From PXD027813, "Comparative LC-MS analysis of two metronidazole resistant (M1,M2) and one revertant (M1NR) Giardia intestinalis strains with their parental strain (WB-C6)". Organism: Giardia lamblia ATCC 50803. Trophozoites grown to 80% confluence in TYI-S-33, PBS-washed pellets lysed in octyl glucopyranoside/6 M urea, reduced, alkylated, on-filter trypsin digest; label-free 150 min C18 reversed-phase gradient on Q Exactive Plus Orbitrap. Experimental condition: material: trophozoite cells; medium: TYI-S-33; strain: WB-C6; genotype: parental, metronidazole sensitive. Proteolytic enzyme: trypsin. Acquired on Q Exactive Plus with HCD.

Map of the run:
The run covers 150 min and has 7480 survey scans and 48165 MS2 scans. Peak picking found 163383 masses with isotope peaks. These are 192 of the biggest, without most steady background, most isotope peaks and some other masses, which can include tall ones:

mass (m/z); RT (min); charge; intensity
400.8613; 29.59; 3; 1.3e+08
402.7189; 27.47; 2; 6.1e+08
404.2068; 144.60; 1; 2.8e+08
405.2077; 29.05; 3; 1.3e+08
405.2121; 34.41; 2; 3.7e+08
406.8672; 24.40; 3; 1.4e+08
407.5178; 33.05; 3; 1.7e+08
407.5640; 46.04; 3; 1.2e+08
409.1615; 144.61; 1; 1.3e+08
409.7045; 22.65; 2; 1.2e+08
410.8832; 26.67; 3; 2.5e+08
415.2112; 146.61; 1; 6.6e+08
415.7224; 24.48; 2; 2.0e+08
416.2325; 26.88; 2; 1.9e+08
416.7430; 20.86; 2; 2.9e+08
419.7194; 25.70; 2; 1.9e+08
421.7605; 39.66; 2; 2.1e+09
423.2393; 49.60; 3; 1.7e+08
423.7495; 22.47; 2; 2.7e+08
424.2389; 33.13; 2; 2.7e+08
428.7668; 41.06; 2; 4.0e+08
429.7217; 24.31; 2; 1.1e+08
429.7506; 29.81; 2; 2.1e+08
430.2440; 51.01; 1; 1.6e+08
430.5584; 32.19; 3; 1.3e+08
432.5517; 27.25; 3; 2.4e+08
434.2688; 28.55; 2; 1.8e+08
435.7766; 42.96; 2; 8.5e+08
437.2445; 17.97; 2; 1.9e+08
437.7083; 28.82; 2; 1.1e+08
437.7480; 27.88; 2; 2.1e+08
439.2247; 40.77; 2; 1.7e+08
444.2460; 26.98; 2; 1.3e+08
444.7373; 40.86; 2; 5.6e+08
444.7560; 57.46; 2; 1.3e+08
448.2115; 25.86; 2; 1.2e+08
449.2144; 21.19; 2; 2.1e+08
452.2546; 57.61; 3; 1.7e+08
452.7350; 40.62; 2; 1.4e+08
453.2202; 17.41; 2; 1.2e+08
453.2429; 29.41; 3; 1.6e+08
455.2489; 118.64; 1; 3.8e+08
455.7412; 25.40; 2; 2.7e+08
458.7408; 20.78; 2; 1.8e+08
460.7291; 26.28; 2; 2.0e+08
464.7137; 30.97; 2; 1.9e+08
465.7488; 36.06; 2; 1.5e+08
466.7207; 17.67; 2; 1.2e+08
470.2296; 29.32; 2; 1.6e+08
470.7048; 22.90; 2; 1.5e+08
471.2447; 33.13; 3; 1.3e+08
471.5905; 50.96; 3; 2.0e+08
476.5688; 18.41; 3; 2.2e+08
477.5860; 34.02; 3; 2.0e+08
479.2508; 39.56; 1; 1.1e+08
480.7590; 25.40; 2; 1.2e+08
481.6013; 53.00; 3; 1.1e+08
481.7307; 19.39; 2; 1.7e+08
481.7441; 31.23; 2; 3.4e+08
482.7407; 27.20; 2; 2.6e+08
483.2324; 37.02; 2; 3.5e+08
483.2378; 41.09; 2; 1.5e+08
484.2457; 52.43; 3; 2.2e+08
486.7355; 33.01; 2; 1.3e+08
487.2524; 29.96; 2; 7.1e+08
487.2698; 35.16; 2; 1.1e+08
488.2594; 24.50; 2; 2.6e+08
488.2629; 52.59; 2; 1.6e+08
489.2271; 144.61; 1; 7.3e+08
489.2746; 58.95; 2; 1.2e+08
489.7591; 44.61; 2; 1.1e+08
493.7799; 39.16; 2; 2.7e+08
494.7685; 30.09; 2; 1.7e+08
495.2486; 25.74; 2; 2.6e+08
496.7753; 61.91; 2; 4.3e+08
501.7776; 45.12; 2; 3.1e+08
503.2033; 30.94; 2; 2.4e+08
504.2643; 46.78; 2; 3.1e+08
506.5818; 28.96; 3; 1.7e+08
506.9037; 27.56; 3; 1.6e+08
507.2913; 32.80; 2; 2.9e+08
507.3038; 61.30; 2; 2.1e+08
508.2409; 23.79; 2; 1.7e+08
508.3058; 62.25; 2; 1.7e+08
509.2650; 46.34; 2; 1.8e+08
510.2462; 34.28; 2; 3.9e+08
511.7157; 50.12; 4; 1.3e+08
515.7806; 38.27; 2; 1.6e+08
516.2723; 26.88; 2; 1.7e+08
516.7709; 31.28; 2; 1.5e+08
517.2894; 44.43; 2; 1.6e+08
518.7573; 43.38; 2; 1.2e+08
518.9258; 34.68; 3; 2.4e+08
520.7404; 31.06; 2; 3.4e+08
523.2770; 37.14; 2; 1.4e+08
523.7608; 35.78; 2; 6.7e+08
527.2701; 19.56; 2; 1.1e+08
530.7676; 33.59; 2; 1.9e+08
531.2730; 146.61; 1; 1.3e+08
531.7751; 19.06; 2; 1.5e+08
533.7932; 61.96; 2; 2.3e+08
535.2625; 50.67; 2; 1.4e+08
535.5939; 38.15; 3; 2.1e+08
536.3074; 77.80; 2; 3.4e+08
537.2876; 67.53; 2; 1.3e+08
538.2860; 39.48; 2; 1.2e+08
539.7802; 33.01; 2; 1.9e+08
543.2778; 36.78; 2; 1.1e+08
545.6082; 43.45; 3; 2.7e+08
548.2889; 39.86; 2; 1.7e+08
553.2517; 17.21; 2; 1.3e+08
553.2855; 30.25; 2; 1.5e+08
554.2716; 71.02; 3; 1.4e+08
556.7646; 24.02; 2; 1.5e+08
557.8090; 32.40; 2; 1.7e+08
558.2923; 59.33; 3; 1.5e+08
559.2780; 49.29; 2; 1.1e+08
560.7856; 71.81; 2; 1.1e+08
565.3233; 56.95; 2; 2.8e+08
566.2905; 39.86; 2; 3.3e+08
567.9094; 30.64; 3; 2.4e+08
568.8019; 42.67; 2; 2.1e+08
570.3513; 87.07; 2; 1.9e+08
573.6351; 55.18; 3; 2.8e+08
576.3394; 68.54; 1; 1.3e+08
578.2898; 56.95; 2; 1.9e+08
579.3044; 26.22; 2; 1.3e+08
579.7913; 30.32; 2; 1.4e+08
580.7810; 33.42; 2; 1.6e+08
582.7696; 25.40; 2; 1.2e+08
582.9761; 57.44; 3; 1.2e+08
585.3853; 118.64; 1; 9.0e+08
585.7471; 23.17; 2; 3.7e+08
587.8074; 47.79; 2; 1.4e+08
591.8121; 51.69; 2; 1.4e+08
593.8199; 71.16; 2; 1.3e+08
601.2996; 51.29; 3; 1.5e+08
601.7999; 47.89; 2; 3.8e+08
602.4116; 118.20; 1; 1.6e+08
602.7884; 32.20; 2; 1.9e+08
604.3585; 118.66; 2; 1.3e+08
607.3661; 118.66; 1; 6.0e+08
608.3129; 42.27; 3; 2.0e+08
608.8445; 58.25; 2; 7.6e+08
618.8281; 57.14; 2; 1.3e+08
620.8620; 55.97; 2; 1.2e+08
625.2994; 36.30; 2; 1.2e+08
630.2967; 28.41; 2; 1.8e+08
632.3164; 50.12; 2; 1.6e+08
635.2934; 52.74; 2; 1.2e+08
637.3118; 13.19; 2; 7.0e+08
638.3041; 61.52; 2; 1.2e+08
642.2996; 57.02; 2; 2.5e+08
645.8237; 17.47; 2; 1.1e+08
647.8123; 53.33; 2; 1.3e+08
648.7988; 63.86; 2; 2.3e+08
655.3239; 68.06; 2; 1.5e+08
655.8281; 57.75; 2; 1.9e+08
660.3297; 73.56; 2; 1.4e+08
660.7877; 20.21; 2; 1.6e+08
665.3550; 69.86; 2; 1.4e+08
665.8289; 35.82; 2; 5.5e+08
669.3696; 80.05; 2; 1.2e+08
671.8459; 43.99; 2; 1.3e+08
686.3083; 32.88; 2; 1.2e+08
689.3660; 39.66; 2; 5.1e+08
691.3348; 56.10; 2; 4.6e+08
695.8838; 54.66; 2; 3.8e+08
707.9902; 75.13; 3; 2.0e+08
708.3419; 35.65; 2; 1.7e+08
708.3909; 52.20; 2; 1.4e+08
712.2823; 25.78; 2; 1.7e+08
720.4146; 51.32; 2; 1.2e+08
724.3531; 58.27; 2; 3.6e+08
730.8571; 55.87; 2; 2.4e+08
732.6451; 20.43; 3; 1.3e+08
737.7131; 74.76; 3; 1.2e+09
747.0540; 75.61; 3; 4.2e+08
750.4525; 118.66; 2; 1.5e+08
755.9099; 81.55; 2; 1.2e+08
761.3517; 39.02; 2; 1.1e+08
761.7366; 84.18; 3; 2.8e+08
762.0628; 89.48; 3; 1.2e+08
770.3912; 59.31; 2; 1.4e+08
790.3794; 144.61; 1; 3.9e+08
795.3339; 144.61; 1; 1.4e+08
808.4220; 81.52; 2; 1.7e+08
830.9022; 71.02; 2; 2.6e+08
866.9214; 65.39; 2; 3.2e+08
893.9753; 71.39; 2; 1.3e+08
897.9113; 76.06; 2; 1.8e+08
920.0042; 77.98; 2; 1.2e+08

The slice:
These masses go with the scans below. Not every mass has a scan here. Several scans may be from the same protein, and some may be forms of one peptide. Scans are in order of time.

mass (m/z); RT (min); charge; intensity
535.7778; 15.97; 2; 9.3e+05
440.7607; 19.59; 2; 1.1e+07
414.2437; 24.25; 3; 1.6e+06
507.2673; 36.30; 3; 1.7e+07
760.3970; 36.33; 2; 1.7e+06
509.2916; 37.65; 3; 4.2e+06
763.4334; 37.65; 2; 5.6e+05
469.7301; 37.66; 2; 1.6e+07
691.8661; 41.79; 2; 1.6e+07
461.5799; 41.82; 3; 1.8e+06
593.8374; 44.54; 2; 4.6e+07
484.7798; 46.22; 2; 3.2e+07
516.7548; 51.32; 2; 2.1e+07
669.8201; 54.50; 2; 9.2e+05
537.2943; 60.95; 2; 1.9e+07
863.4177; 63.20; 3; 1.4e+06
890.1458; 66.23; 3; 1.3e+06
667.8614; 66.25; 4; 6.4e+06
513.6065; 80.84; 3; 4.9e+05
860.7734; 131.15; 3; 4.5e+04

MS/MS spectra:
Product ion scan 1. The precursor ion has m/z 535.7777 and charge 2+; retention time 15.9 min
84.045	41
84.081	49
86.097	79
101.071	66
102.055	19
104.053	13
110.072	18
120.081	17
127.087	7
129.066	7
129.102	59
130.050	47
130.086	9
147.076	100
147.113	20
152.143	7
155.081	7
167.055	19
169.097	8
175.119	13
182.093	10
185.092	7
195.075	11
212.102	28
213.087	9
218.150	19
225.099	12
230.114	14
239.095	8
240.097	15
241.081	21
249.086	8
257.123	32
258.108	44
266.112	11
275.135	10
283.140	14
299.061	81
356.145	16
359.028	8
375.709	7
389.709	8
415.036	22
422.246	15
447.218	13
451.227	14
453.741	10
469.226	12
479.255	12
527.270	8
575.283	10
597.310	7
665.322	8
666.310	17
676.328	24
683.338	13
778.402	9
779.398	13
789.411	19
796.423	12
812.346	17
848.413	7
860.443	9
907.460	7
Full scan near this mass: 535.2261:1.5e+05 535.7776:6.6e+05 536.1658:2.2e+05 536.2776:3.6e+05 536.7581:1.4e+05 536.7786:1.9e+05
Best candidate: QAKPEEIQQ, 0.65
Source protein: 60S ribosomal protein L13 (GL50803_14622, A0ABF7PHF1), if the peptide is right
Annotated peaks: 147.08 = y1 | 275.14 = y2 | 683.34 = b6 | 796.42 = b7 | 129.07 = y1-18 | 130.05 = y1-17 | 257.12 = y2-18 | 258.11 = y2-17 | 182.09 = b2-18 | 665.32 = b6-18 | 666.31 = b6-17 | 778.40 = b7-18 | 779.40 = b7-17 | 389.71 = b7-18^2+ | 907.46 = b8-17 | 453.74 = b8-18^2+ | 101.07 = a1 | 527.27 = prec-17^2+ | 356.15 = internal-PEE | 469.23 = internal-PEEI | 84.05 = imm. E-18 | 84.08 = imm. K-17 | 86.10 = imm. L/I | 102.06 = imm. E

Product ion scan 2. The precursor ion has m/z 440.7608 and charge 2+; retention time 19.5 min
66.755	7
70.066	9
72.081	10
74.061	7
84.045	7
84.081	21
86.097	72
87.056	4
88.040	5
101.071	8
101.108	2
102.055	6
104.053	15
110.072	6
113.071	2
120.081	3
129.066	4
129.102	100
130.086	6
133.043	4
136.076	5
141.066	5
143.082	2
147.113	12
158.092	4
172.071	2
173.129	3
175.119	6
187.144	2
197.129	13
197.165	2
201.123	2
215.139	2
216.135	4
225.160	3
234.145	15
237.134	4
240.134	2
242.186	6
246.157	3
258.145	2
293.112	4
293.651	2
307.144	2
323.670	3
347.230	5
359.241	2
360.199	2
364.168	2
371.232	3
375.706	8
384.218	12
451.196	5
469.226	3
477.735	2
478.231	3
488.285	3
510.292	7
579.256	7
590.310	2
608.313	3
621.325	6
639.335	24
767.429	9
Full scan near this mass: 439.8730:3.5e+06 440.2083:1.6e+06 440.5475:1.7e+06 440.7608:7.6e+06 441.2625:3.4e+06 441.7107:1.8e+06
Best candidate: LKEYLSK, 0.99
Source protein: 60S ribosomal protein L13 (GL50803_14622, A0ABF7PHF1)
Annotated peaks: 147.11 = y1 | 234.15 = y2 | 347.23 = y3 | 510.29 = y4 | 639.34 = y5 | 767.43 = y6 | 384.22 = y6^2+ | 242.19 = b2 | 371.23 = b3 | 129.10 = y1-18 | 130.09 = y1-17 | 216.14 = y2-18 | 621.33 = y5-18 | 375.71 = y6-17^2+ | 225.16 = b2-17 | 84.05 = imm. E-18 | 84.08 = imm. K-17 | 86.10 = imm. L/I | 101.11 = imm. K | 102.06 = imm. E | 136.08 = imm. Y
Probable co-eluting peptide: VHSLNGMGASGC[+57.0215]K, charge 3, m/z 439.87; its peaks: 237.13 = b2 | 307.14 = y2 | 364.17 = y3 | 451.20 = y4 | 579.26 = y6 | 608.31 = b6

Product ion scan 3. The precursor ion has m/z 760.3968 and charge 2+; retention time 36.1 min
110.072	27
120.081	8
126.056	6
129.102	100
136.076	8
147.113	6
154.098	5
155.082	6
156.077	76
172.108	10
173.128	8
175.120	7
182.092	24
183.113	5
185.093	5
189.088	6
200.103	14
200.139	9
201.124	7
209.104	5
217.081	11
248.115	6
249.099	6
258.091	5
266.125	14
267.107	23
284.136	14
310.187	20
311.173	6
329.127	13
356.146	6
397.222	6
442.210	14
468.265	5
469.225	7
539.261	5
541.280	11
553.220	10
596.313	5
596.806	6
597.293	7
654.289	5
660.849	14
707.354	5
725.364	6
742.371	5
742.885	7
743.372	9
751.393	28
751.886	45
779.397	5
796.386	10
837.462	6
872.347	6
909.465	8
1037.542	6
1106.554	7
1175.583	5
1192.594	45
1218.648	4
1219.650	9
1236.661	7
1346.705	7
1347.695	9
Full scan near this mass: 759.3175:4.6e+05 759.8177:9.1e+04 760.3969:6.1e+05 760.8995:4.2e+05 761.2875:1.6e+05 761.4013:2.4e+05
Best candidate: QAKPEEIQQAIQH, 0.99
Source protein: 60S ribosomal protein L13 (GL50803_14622, A0ABF7PHF1)
Annotated peaks: 156.08 = y1 | 284.14 = y2 | 397.22 = y3 | 596.31 = y5 | 837.46 = y7 | 1192.59 = y10 | 596.81 = y10^2+ | 660.85 = y11^2+ | 200.10 = b2 | 1236.66 = b11 | 266.13 = y2-18 | 267.11 = y2-17 | 707.35 = y6-17 | 1175.58 = y10-17 | 182.09 = b2-18 | 310.19 = b3-18 | 311.17 = b3-17 | 779.40 = b7-17 | 1106.55 = b10-17 | 1218.65 = b11-18 | 1346.71 = b12-18 | 1347.70 = b12-17 | 172.11 = a2 | 751.39 = prec-18^2+ | 751.89 = prec-17^2+ | 200.14 = internal-AK | 356.15 = internal-PEE | 597.29 = internal-PEEIQ | 110.07 = imm. H

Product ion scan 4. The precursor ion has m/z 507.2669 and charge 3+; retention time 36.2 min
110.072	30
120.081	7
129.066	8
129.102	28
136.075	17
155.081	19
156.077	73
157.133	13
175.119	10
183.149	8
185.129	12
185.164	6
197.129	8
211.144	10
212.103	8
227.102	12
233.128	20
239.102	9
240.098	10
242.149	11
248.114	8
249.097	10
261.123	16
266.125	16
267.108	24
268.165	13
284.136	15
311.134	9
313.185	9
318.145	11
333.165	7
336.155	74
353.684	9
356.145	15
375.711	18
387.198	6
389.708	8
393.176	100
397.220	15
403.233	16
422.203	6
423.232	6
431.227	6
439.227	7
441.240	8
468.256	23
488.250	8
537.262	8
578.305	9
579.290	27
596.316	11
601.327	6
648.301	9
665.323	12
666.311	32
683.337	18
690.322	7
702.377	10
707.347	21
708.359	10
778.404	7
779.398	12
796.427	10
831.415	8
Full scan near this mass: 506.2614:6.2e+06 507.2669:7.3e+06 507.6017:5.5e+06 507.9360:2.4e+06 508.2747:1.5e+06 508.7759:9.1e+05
Same neutral mass as scan 3, in a different charge state and at about the same time. Recurring here: that scan's y1, y2, y3 and y5.
Best candidate: QAKPEEIQQAIQH, 0.99
Source protein: 60S ribosomal protein L13 (GL50803_14622, A0ABF7PHF1)
Annotated peaks: 156.08 = y1 | 284.14 = y2 | 397.22 = y3 | 468.26 = y4 | 596.32 = y5 | 683.34 = b6 | 796.43 = b7 | 266.13 = y2-18 | 267.11 = y2-17 | 579.29 = y5-17 | 707.35 = y6-17 | 537.26 = b5-17 | 665.32 = b6-18 | 666.31 = b6-17 | 333.17 = b6-18^2+ | 778.40 = b7-18 | 779.40 = b7-17 | 389.71 = b7-18^2+ | 313.19 = internal-QAI | 356.15 = internal-PEE | 110.07 = imm. H

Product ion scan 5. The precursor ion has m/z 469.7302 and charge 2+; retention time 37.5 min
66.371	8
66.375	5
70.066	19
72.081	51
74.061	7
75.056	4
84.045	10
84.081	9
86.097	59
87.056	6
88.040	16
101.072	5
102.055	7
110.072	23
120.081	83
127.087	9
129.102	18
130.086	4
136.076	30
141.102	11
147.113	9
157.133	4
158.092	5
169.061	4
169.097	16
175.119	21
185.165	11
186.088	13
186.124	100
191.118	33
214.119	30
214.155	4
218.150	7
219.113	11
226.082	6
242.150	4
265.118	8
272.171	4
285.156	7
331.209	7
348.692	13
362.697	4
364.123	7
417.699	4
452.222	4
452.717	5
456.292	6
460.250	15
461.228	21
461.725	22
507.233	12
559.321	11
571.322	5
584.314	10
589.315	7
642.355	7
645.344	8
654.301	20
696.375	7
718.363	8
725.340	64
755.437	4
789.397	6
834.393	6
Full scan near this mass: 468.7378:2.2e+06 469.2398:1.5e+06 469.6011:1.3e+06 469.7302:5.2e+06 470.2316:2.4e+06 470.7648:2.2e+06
Best candidate: NVAFSNMR, 0.95
Source protein: 60S ribosomal protein L13 (GL50803_14622, A0ABF7PHF1)
Annotated peaks: 175.12 = y1 | 507.23 = y4 | 654.30 = y5 | 725.34 = y6 | 214.12 = b2 | 285.16 = b3 | 158.09 = y1-17 | 87.06 = a1 | 186.12 = a2 | 191.12 = internal-AF-28 | 219.11 = internal-AF | 72.08 = imm. V | 120.08 = imm. F

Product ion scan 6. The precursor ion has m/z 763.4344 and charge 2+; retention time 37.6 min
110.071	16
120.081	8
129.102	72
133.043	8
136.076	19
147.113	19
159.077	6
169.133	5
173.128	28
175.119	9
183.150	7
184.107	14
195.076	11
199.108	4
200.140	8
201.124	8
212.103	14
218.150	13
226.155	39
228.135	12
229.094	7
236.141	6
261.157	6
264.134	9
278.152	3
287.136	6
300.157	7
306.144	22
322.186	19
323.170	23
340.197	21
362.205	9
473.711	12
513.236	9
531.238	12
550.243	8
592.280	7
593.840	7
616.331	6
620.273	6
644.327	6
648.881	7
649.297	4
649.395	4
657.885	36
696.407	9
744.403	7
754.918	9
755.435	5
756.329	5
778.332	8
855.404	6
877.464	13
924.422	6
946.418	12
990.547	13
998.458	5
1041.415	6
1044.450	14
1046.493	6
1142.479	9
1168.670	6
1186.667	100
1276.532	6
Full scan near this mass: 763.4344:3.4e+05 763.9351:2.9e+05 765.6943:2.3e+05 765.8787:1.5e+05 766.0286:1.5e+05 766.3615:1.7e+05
Best candidate: NPKPVITTGSIAEAK, 0.90
Source protein: 60S ribosomal protein L13 (GL50803_14622, A0ABF7PHF1)
Annotated peaks: 147.11 = y1 | 218.15 = y2 | 877.46 = y9 | 990.55 = y10 | 1186.67 = y12 | 593.84 = y12^2+ | 657.89 = y13^2+ | 212.10 = b2 | 340.20 = b3 | 129.10 = y1-18 | 200.14 = y2-18 | 201.12 = y2-17 | 648.88 = y13-18^2+ | 195.08 = b2-17 | 322.19 = b3-18 | 323.17 = b3-17 | 184.11 = a2 | 754.92 = prec-17^2+ | 159.08 = internal-TG | 226.16 = internal-PK

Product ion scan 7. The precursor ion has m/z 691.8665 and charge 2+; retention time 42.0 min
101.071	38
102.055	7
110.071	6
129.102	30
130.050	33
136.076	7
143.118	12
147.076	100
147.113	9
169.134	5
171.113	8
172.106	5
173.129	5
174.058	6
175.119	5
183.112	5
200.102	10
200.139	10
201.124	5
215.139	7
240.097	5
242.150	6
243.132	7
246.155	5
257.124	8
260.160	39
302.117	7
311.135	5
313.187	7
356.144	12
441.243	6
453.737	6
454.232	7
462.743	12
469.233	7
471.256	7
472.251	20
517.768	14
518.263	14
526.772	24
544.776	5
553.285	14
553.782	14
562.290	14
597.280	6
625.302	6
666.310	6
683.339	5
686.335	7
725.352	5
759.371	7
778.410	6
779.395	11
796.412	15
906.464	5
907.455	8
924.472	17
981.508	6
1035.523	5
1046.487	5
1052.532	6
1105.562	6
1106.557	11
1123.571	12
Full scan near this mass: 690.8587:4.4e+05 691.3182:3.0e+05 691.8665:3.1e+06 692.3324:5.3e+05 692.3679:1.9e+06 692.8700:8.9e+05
Relative to scan 4, the neutral mass is about 137.06 Da lighter. Recurring here: that scan's b6 and b7. Shifted by that mass: that scan's y2 to 147.08 (y1 here), y3 to 260.16 (y2 here).
Best candidate: QAKPEEIQQAIQ, 0.99
Source protein: 60S ribosomal protein L13 (GL50803_14622, A0ABF7PHF1)
Annotated peaks: 147.08 = y1 | 260.16 = y2 | 200.10 = b2 | 683.34 = b6 | 796.41 = b7 | 924.47 = b8 | 462.74 = b8^2+ | 1052.53 = b9 | 526.77 = b9^2+ | 1123.57 = b10 | 562.29 = b10^2+ | 130.05 = y1-17 | 242.15 = y2-18 | 243.13 = y2-17 | 313.19 = y3-18 | 441.24 = y4-18 | 666.31 = b6-17 | 778.41 = b7-18 | 779.40 = b7-17 | 906.46 = b8-18 | 907.46 = b8-17 | 453.74 = b8-18^2+ | 454.23 = b8-17^2+ | 517.77 = b9-18^2+ | 518.26 = b9-17^2+ | 1105.56 = b10-18 | 1106.56 = b10-17 | 553.29 = b10-18^2+ | 553.78 = b10-17^2+ | 101.07 = a1 | 172.11 = a2 | 200.14 = internal-AK | 257.12 = internal-QQ | 356.14 = internal-PEE | 102.06 = imm. E

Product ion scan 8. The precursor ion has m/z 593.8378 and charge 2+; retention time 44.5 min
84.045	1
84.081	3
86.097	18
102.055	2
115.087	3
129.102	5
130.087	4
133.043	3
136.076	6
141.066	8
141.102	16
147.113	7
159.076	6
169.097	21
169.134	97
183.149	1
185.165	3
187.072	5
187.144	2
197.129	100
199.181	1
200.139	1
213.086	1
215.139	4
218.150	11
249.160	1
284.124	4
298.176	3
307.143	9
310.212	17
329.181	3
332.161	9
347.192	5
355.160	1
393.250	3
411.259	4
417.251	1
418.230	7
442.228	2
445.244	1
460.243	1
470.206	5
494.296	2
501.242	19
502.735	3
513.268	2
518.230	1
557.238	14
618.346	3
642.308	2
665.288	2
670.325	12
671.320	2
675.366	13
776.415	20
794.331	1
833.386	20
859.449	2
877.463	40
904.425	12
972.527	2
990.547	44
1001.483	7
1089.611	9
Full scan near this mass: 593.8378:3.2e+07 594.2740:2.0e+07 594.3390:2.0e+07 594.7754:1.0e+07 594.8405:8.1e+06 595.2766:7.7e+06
Compared with scan 6, this peptide measures about 339.19 Da lighter. The peaks in common include scan 6's y1, y2, y9 and y10.
Best candidate: PVITTGSIAEAK, 0.99
Source protein: 60S ribosomal protein L13 (GL50803_14622, A0ABF7PHF1)
Annotated peaks: 147.11 = y1 | 218.15 = y2 | 347.19 = y3 | 418.23 = y4 | 618.35 = y6 | 675.37 = y7 | 776.42 = y8 | 877.46 = y9 | 990.55 = y10 | 1089.61 = y11 | 197.13 = b2 | 310.21 = b3 | 411.26 = b4 | 129.10 = y1-18 | 130.09 = y1-17 | 200.14 = y2-18 | 329.18 = y3-18 | 859.45 = y9-18 | 972.53 = y10-18 | 393.25 = b4-18 | 494.30 = b5-18 | 169.13 = a2 | 141.07 = internal-TG-18 | 159.08 = internal-TG | 187.14 = internal-IT-28 | 215.14 = internal-IT | 84.05 = imm. E-18 | 84.08 = imm. K-17 | 86.10 = imm. L/I | 102.06 = imm. E

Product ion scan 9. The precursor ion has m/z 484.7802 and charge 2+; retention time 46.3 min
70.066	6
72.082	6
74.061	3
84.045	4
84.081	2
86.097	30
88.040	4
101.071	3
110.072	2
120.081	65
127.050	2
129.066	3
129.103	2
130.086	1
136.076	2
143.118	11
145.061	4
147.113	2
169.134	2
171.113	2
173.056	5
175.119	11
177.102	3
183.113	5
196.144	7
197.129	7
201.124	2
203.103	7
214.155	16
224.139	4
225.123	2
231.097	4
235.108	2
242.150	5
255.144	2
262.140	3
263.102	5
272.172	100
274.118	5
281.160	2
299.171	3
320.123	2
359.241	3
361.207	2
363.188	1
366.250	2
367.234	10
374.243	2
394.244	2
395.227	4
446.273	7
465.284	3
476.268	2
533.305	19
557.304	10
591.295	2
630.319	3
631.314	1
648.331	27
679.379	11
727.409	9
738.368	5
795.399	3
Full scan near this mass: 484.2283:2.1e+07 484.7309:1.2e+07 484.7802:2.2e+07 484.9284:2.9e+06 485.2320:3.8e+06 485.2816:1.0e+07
Best candidate: QIGIAVDPR, 0.99
Source protein: 60S ribosomal protein L13 (GL50803_14622, A0ABF7PHF1)
Annotated peaks: 175.12 = y1 | 272.17 = y2 | 557.30 = y5 | 727.41 = y7 | 242.15 = b2 | 299.17 = b3 | 255.14 = y2-17 | 224.14 = b2-18 | 225.12 = b2-17 | 281.16 = b3-18 | 394.24 = b4-18 | 395.23 = b4-17 | 465.28 = b5-18 | 679.38 = b7-18 | 101.07 = a1 | 214.16 = a2 | 476.27 = prec-17^2+ | 143.12 = internal-IG-28 | 171.11 = internal-IG | 70.07 = imm. P | 72.08 = imm. V | 84.05 = imm. Q-17 | 86.10 = imm. L/I | 88.04 = imm. D

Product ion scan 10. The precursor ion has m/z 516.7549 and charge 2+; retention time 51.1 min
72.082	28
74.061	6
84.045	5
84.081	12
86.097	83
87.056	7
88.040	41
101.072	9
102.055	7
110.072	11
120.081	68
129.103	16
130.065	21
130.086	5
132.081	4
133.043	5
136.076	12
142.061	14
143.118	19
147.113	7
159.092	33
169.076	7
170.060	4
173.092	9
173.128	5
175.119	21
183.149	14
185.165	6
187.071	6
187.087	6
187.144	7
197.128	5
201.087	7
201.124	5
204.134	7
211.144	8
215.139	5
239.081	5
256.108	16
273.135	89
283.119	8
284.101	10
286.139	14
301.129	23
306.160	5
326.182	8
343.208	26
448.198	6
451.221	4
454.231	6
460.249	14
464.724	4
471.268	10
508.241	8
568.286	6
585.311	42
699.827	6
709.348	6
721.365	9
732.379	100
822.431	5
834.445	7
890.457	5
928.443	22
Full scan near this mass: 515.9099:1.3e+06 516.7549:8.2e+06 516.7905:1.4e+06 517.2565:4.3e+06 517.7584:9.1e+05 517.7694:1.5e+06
Best candidate: NWFNQPAR, 0.99
Source protein: 60S ribosomal protein L13 (GL50803_14622, A0ABF7PHF1)
Annotated peaks: 175.12 = y1 | 343.21 = y3 | 471.27 = y4 | 585.31 = y5 | 732.38 = y6 | 301.13 = b2 | 448.20 = b3 | 326.18 = y3-17 | 568.29 = y5-17 | 451.22 = y7-17^2+ | 283.12 = b2-18 | 284.10 = b2-17 | 87.06 = a1 | 273.14 = a2 | 508.24 = prec-17^2+ | 84.05 = imm. Q-17 | 101.07 = imm. Q | 120.08 = imm. F | 159.09 = imm. W

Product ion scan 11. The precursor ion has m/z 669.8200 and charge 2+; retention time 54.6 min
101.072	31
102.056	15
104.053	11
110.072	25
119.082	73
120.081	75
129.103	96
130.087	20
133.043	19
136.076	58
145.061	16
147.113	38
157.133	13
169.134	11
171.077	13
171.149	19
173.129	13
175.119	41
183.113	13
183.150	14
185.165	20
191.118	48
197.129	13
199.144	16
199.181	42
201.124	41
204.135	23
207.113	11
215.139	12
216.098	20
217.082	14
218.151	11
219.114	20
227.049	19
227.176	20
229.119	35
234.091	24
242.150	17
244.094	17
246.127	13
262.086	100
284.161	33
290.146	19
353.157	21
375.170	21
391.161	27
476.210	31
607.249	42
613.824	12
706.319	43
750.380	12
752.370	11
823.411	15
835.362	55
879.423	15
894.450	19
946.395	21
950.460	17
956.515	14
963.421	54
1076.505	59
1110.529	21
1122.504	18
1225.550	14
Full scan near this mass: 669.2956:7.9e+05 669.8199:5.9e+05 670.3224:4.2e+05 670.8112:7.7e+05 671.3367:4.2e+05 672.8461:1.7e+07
Best candidate: IDSEAANAWYAK, 0.99
Source protein: Rab32 (GL50803_0016979, A8B7Z5)
Annotated peaks: 147.11 = y1 | 218.15 = y2 | 752.37 = y6 | 823.41 = y7 | 894.45 = y8 | 1110.53 = y10 | 1225.55 = y11 | 229.12 = b2 | 129.10 = y1-18 | 130.09 = y1-17 | 201.12 = a2 | 102.06 = imm. E | 136.08 = imm. Y
Probable co-eluting peptide: TC[+57.0215]LQEVMGEDR, charge 2, m/z 669.30; its peaks: 175.12 = y1 | 262.09 = b2 | 290.15 = y2 | 375.17 = b3 | 476.21 = y4 | 607.25 = y5 | 706.32 = y6 | 835.36 = y7 | 963.42 = y8 | 1076.51 = y9

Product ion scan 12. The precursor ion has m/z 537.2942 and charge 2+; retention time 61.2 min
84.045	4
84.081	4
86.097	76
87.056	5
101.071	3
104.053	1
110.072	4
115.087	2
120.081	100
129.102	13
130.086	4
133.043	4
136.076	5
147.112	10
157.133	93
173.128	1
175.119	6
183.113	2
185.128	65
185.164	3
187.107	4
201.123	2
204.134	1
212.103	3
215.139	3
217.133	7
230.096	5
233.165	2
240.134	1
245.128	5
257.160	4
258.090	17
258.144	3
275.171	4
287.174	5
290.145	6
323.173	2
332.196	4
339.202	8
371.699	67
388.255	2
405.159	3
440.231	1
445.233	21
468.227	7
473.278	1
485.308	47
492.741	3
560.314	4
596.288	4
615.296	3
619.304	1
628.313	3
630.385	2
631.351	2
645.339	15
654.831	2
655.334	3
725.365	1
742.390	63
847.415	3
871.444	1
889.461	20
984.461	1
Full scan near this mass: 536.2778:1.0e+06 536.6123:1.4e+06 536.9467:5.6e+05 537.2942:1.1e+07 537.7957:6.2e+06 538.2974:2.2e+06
Best candidate: AIFPC[+57.0215]PLQK, 0.99
Source protein: 60S ribosomal protein L13 (GL50803_14622, A0ABF7PHF1)
Annotated peaks: 147.11 = y1 | 275.17 = y2 | 388.26 = y3 | 485.31 = y4 | 645.34 = y5 | 323.17 = y5^2+ | 742.39 = y6 | 371.70 = y6^2+ | 889.46 = y7 | 445.23 = y7^2+ | 185.13 = b2 | 332.20 = b3 | 129.10 = y1-18 | 130.09 = y1-17 | 257.16 = y2-18 | 258.14 = y2-17 | 628.31 = y5-17 | 725.37 = y6-17 | 157.13 = a2 | 217.13 = internal-FP-28 | 230.10 = internal-PC[+57.0215]-28 | 245.13 = internal-FP | 258.09 = internal-PC[+57.0215] | 339.20 = internal-PLQ | 405.16 = internal-FPC[+57.0215] | 468.23 = internal-PC[+57.0215]PL | 596.29 = internal-PC[+57.0215]PLQ | 84.05 = imm. Q-17 | 84.08 = imm. K-17 | 86.10 = imm. L/I | 101.07 = imm. Q | 120.08 = imm. F | 133.04 = imm. C(cam)

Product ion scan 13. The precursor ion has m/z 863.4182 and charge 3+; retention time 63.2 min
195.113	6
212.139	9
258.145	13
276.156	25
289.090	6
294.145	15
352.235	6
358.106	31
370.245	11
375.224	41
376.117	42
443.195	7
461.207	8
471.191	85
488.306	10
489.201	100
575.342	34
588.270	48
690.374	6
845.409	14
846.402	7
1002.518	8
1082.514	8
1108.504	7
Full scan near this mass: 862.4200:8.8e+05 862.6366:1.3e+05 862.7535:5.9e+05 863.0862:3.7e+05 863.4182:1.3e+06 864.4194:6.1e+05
Best candidate: no reliable match

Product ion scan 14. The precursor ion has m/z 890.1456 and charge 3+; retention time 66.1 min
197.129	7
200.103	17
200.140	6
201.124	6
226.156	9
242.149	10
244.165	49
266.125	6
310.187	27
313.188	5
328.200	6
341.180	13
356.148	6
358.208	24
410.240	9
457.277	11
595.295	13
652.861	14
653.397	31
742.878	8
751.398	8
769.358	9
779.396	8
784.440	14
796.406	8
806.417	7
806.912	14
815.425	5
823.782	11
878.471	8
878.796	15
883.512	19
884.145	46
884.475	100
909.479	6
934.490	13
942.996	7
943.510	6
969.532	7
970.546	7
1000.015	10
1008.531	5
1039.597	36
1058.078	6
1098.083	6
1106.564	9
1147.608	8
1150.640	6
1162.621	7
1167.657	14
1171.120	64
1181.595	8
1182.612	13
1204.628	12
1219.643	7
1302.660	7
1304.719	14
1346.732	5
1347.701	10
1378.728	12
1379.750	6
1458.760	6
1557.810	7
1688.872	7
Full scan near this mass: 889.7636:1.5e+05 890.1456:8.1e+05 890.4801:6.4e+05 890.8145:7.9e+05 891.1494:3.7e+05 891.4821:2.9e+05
Compared with scan 3, the neutral mass is about 1148.64 Da heavier. The peaks in common include that scan's b2. Shifted by that mass, divided by the ion's charge: scan 3's y1 to 1304.72 (y12 here), y10^2+ to 1171.12 (y21^2+ here).
Best candidate: QAKPEEIQQAIQHQGVVMPVVNPK, 0.99
Source protein: 60S ribosomal protein L13 (GL50803_14622, A0ABF7PHF1)
Annotated peaks: 244.17 = y2 | 358.21 = y3 | 457.28 = y4 | 653.40 = y6 | 784.44 = y7 | 883.51 = y8 | 1039.60 = y10 | 1167.66 = y11 | 1304.72 = y12 | 652.86 = y12^2+ | 1058.08 = y19^2+ | 1171.12 = y21^2+ | 823.78 = y22^3+ | 200.10 = b2 | 328.20 = b3 | 751.40 = b13^2+ | 815.43 = b14^2+ | 943.00 = b17^2+ | 1008.53 = b18^2+ | 226.16 = y2-18 | 341.18 = y3-17 | 1150.64 = y11-17 | 1162.62 = y21-17^2+ | 310.19 = b3-18 | 779.40 = b7-17 | 1219.64 = b11-17 | 1347.70 = b12-17 | 742.88 = b13-17^2+ | 806.42 = b14-18^2+ | 806.91 = b14-17^2+ | 934.49 = b17-17^2+ | 1000.02 = b18-17^2+ | 1098.08 = b20-17^2+ | 1147.61 = b21-17^2+ | 1204.63 = b22-17^2+ | 884.15 = prec-18^3+ | 884.48 = prec-17^3+ | 197.13 = internal-PV | 200.14 = internal-AK | 242.15 = internal-IQ | 266.13 = internal-QH | 313.19 = internal-QAI | 356.15 = internal-PEE | 410.24 = internal-PVVN

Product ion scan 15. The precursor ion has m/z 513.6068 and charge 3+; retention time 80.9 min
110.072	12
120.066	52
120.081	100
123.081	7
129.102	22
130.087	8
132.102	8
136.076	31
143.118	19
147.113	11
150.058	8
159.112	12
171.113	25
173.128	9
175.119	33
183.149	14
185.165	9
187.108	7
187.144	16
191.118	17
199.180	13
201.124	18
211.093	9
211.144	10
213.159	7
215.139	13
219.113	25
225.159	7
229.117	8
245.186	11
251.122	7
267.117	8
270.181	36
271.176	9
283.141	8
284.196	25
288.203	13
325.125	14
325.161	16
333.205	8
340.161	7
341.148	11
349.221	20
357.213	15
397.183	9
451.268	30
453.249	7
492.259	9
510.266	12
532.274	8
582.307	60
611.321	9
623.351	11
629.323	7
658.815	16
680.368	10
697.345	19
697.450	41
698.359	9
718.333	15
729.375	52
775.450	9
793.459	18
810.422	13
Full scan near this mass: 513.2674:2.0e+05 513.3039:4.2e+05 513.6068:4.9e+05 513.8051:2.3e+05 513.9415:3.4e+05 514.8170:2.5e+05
Best candidate: KEVPENLFMYLR, 0.99
Source protein: 60S ribosomal protein L13 (GL50803_14622, A0ABF7PHF1)
Annotated peaks: 175.12 = y1 | 288.20 = y2 | 451.27 = y3 | 582.31 = y4 | 729.38 = y5 | 357.21 = b3 | 697.35 = b6 | 271.18 = y2-17 | 283.14 = y4-17^2+ | 341.15 = internal-PEN | 120.08 = imm. F | 136.08 = imm. Y

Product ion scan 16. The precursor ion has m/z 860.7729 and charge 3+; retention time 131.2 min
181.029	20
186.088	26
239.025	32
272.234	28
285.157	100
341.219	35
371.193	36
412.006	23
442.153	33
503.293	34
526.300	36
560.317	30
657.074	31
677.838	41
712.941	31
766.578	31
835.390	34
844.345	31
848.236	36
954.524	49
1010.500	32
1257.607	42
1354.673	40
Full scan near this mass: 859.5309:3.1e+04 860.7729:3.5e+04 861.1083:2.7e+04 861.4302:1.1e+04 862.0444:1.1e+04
Best candidate: NAVAAVVVGDLESPTFYEDVLGWK at M+1, 0.90
Source protein: Rab32 (GL50803_0016979, A8B7Z5)
Annotated peaks: 503.29 = y4 | 1257.61 = y10 | 1354.67 = y11 | 677.84 = y11^2+ | 186.09 = b2 | 285.16 = b3 | 526.30 = b6 | 341.22 = internal-VAAV | 371.19 = internal-VVGD

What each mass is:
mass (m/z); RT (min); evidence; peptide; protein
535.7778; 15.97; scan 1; QAKPEEIQQ (uncertain); 60S ribosomal protein L13 (A0ABF7PHF1), if the peptide is right
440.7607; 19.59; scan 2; LKEYLSK; 60S ribosomal protein L13 (A0ABF7PHF1)
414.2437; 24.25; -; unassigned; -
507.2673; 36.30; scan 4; QAKPEEIQQAIQH; 60S ribosomal protein L13 (A0ABF7PHF1)
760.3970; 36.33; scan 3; QAKPEEIQQAIQH; 60S ribosomal protein L13 (A0ABF7PHF1)
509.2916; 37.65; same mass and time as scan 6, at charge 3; NPKPVITTGSIAEAK; 60S ribosomal protein L13 (A0ABF7PHF1)
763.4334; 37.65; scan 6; NPKPVITTGSIAEAK; 60S ribosomal protein L13 (A0ABF7PHF1)
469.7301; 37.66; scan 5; NVAFSNMR; 60S ribosomal protein L13 (A0ABF7PHF1)
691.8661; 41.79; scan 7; QAKPEEIQQAIQ; 60S ribosomal protein L13 (A0ABF7PHF1)
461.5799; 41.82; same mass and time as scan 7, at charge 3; QAKPEEIQQAIQ; 60S ribosomal protein L13 (A0ABF7PHF1)
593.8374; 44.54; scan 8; PVITTGSIAEAK; 60S ribosomal protein L13 (A0ABF7PHF1)
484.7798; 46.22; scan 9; QIGIAVDPR; 60S ribosomal protein L13 (A0ABF7PHF1)
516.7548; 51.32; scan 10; NWFNQPAR; 60S ribosomal protein L13 (A0ABF7PHF1)
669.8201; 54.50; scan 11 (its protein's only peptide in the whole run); IDSEAANAWYAK; Rab32 (A8B7Z5) (rests on one peptide)
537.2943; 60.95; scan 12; AIFPC[+57.0215]PLQK; 60S ribosomal protein L13 (A0ABF7PHF1)
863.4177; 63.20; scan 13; unassigned; -
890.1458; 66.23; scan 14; QAKPEEIQQAIQHQGVVMPVVNPK; 60S ribosomal protein L13 (A0ABF7PHF1)
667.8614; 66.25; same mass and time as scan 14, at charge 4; QAKPEEIQQAIQHQGVVMPVVNPK; 60S ribosomal protein L13 (A0ABF7PHF1)
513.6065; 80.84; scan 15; KEVPENLFMYLR; 60S ribosomal protein L13 (A0ABF7PHF1)
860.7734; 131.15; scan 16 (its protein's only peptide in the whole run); NAVAAVVVGDLESPTFYEDVLGWK at M+1; Rab32 (A8B7Z5) (rests on one peptide)

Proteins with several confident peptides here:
- Scans 2, 3, 4, 5, 6, 7, 8, 9, 10, 12, 14 and 15: 11 peptides of 60S ribosomal protein L13 (GL50803_14622, A0ABF7PHF1). These scans cover residues 32-39, 53-60, 74-82, 121-129, 145-151 and 158-205 of its 234 residues. Scan 1 may belong here too.
- Scans 11 and 16: 2 peptides of Rab32 (GL50803_0016979, A8B7Z5). These scans cover residues 141-164 and 189-200 of its 274 residues.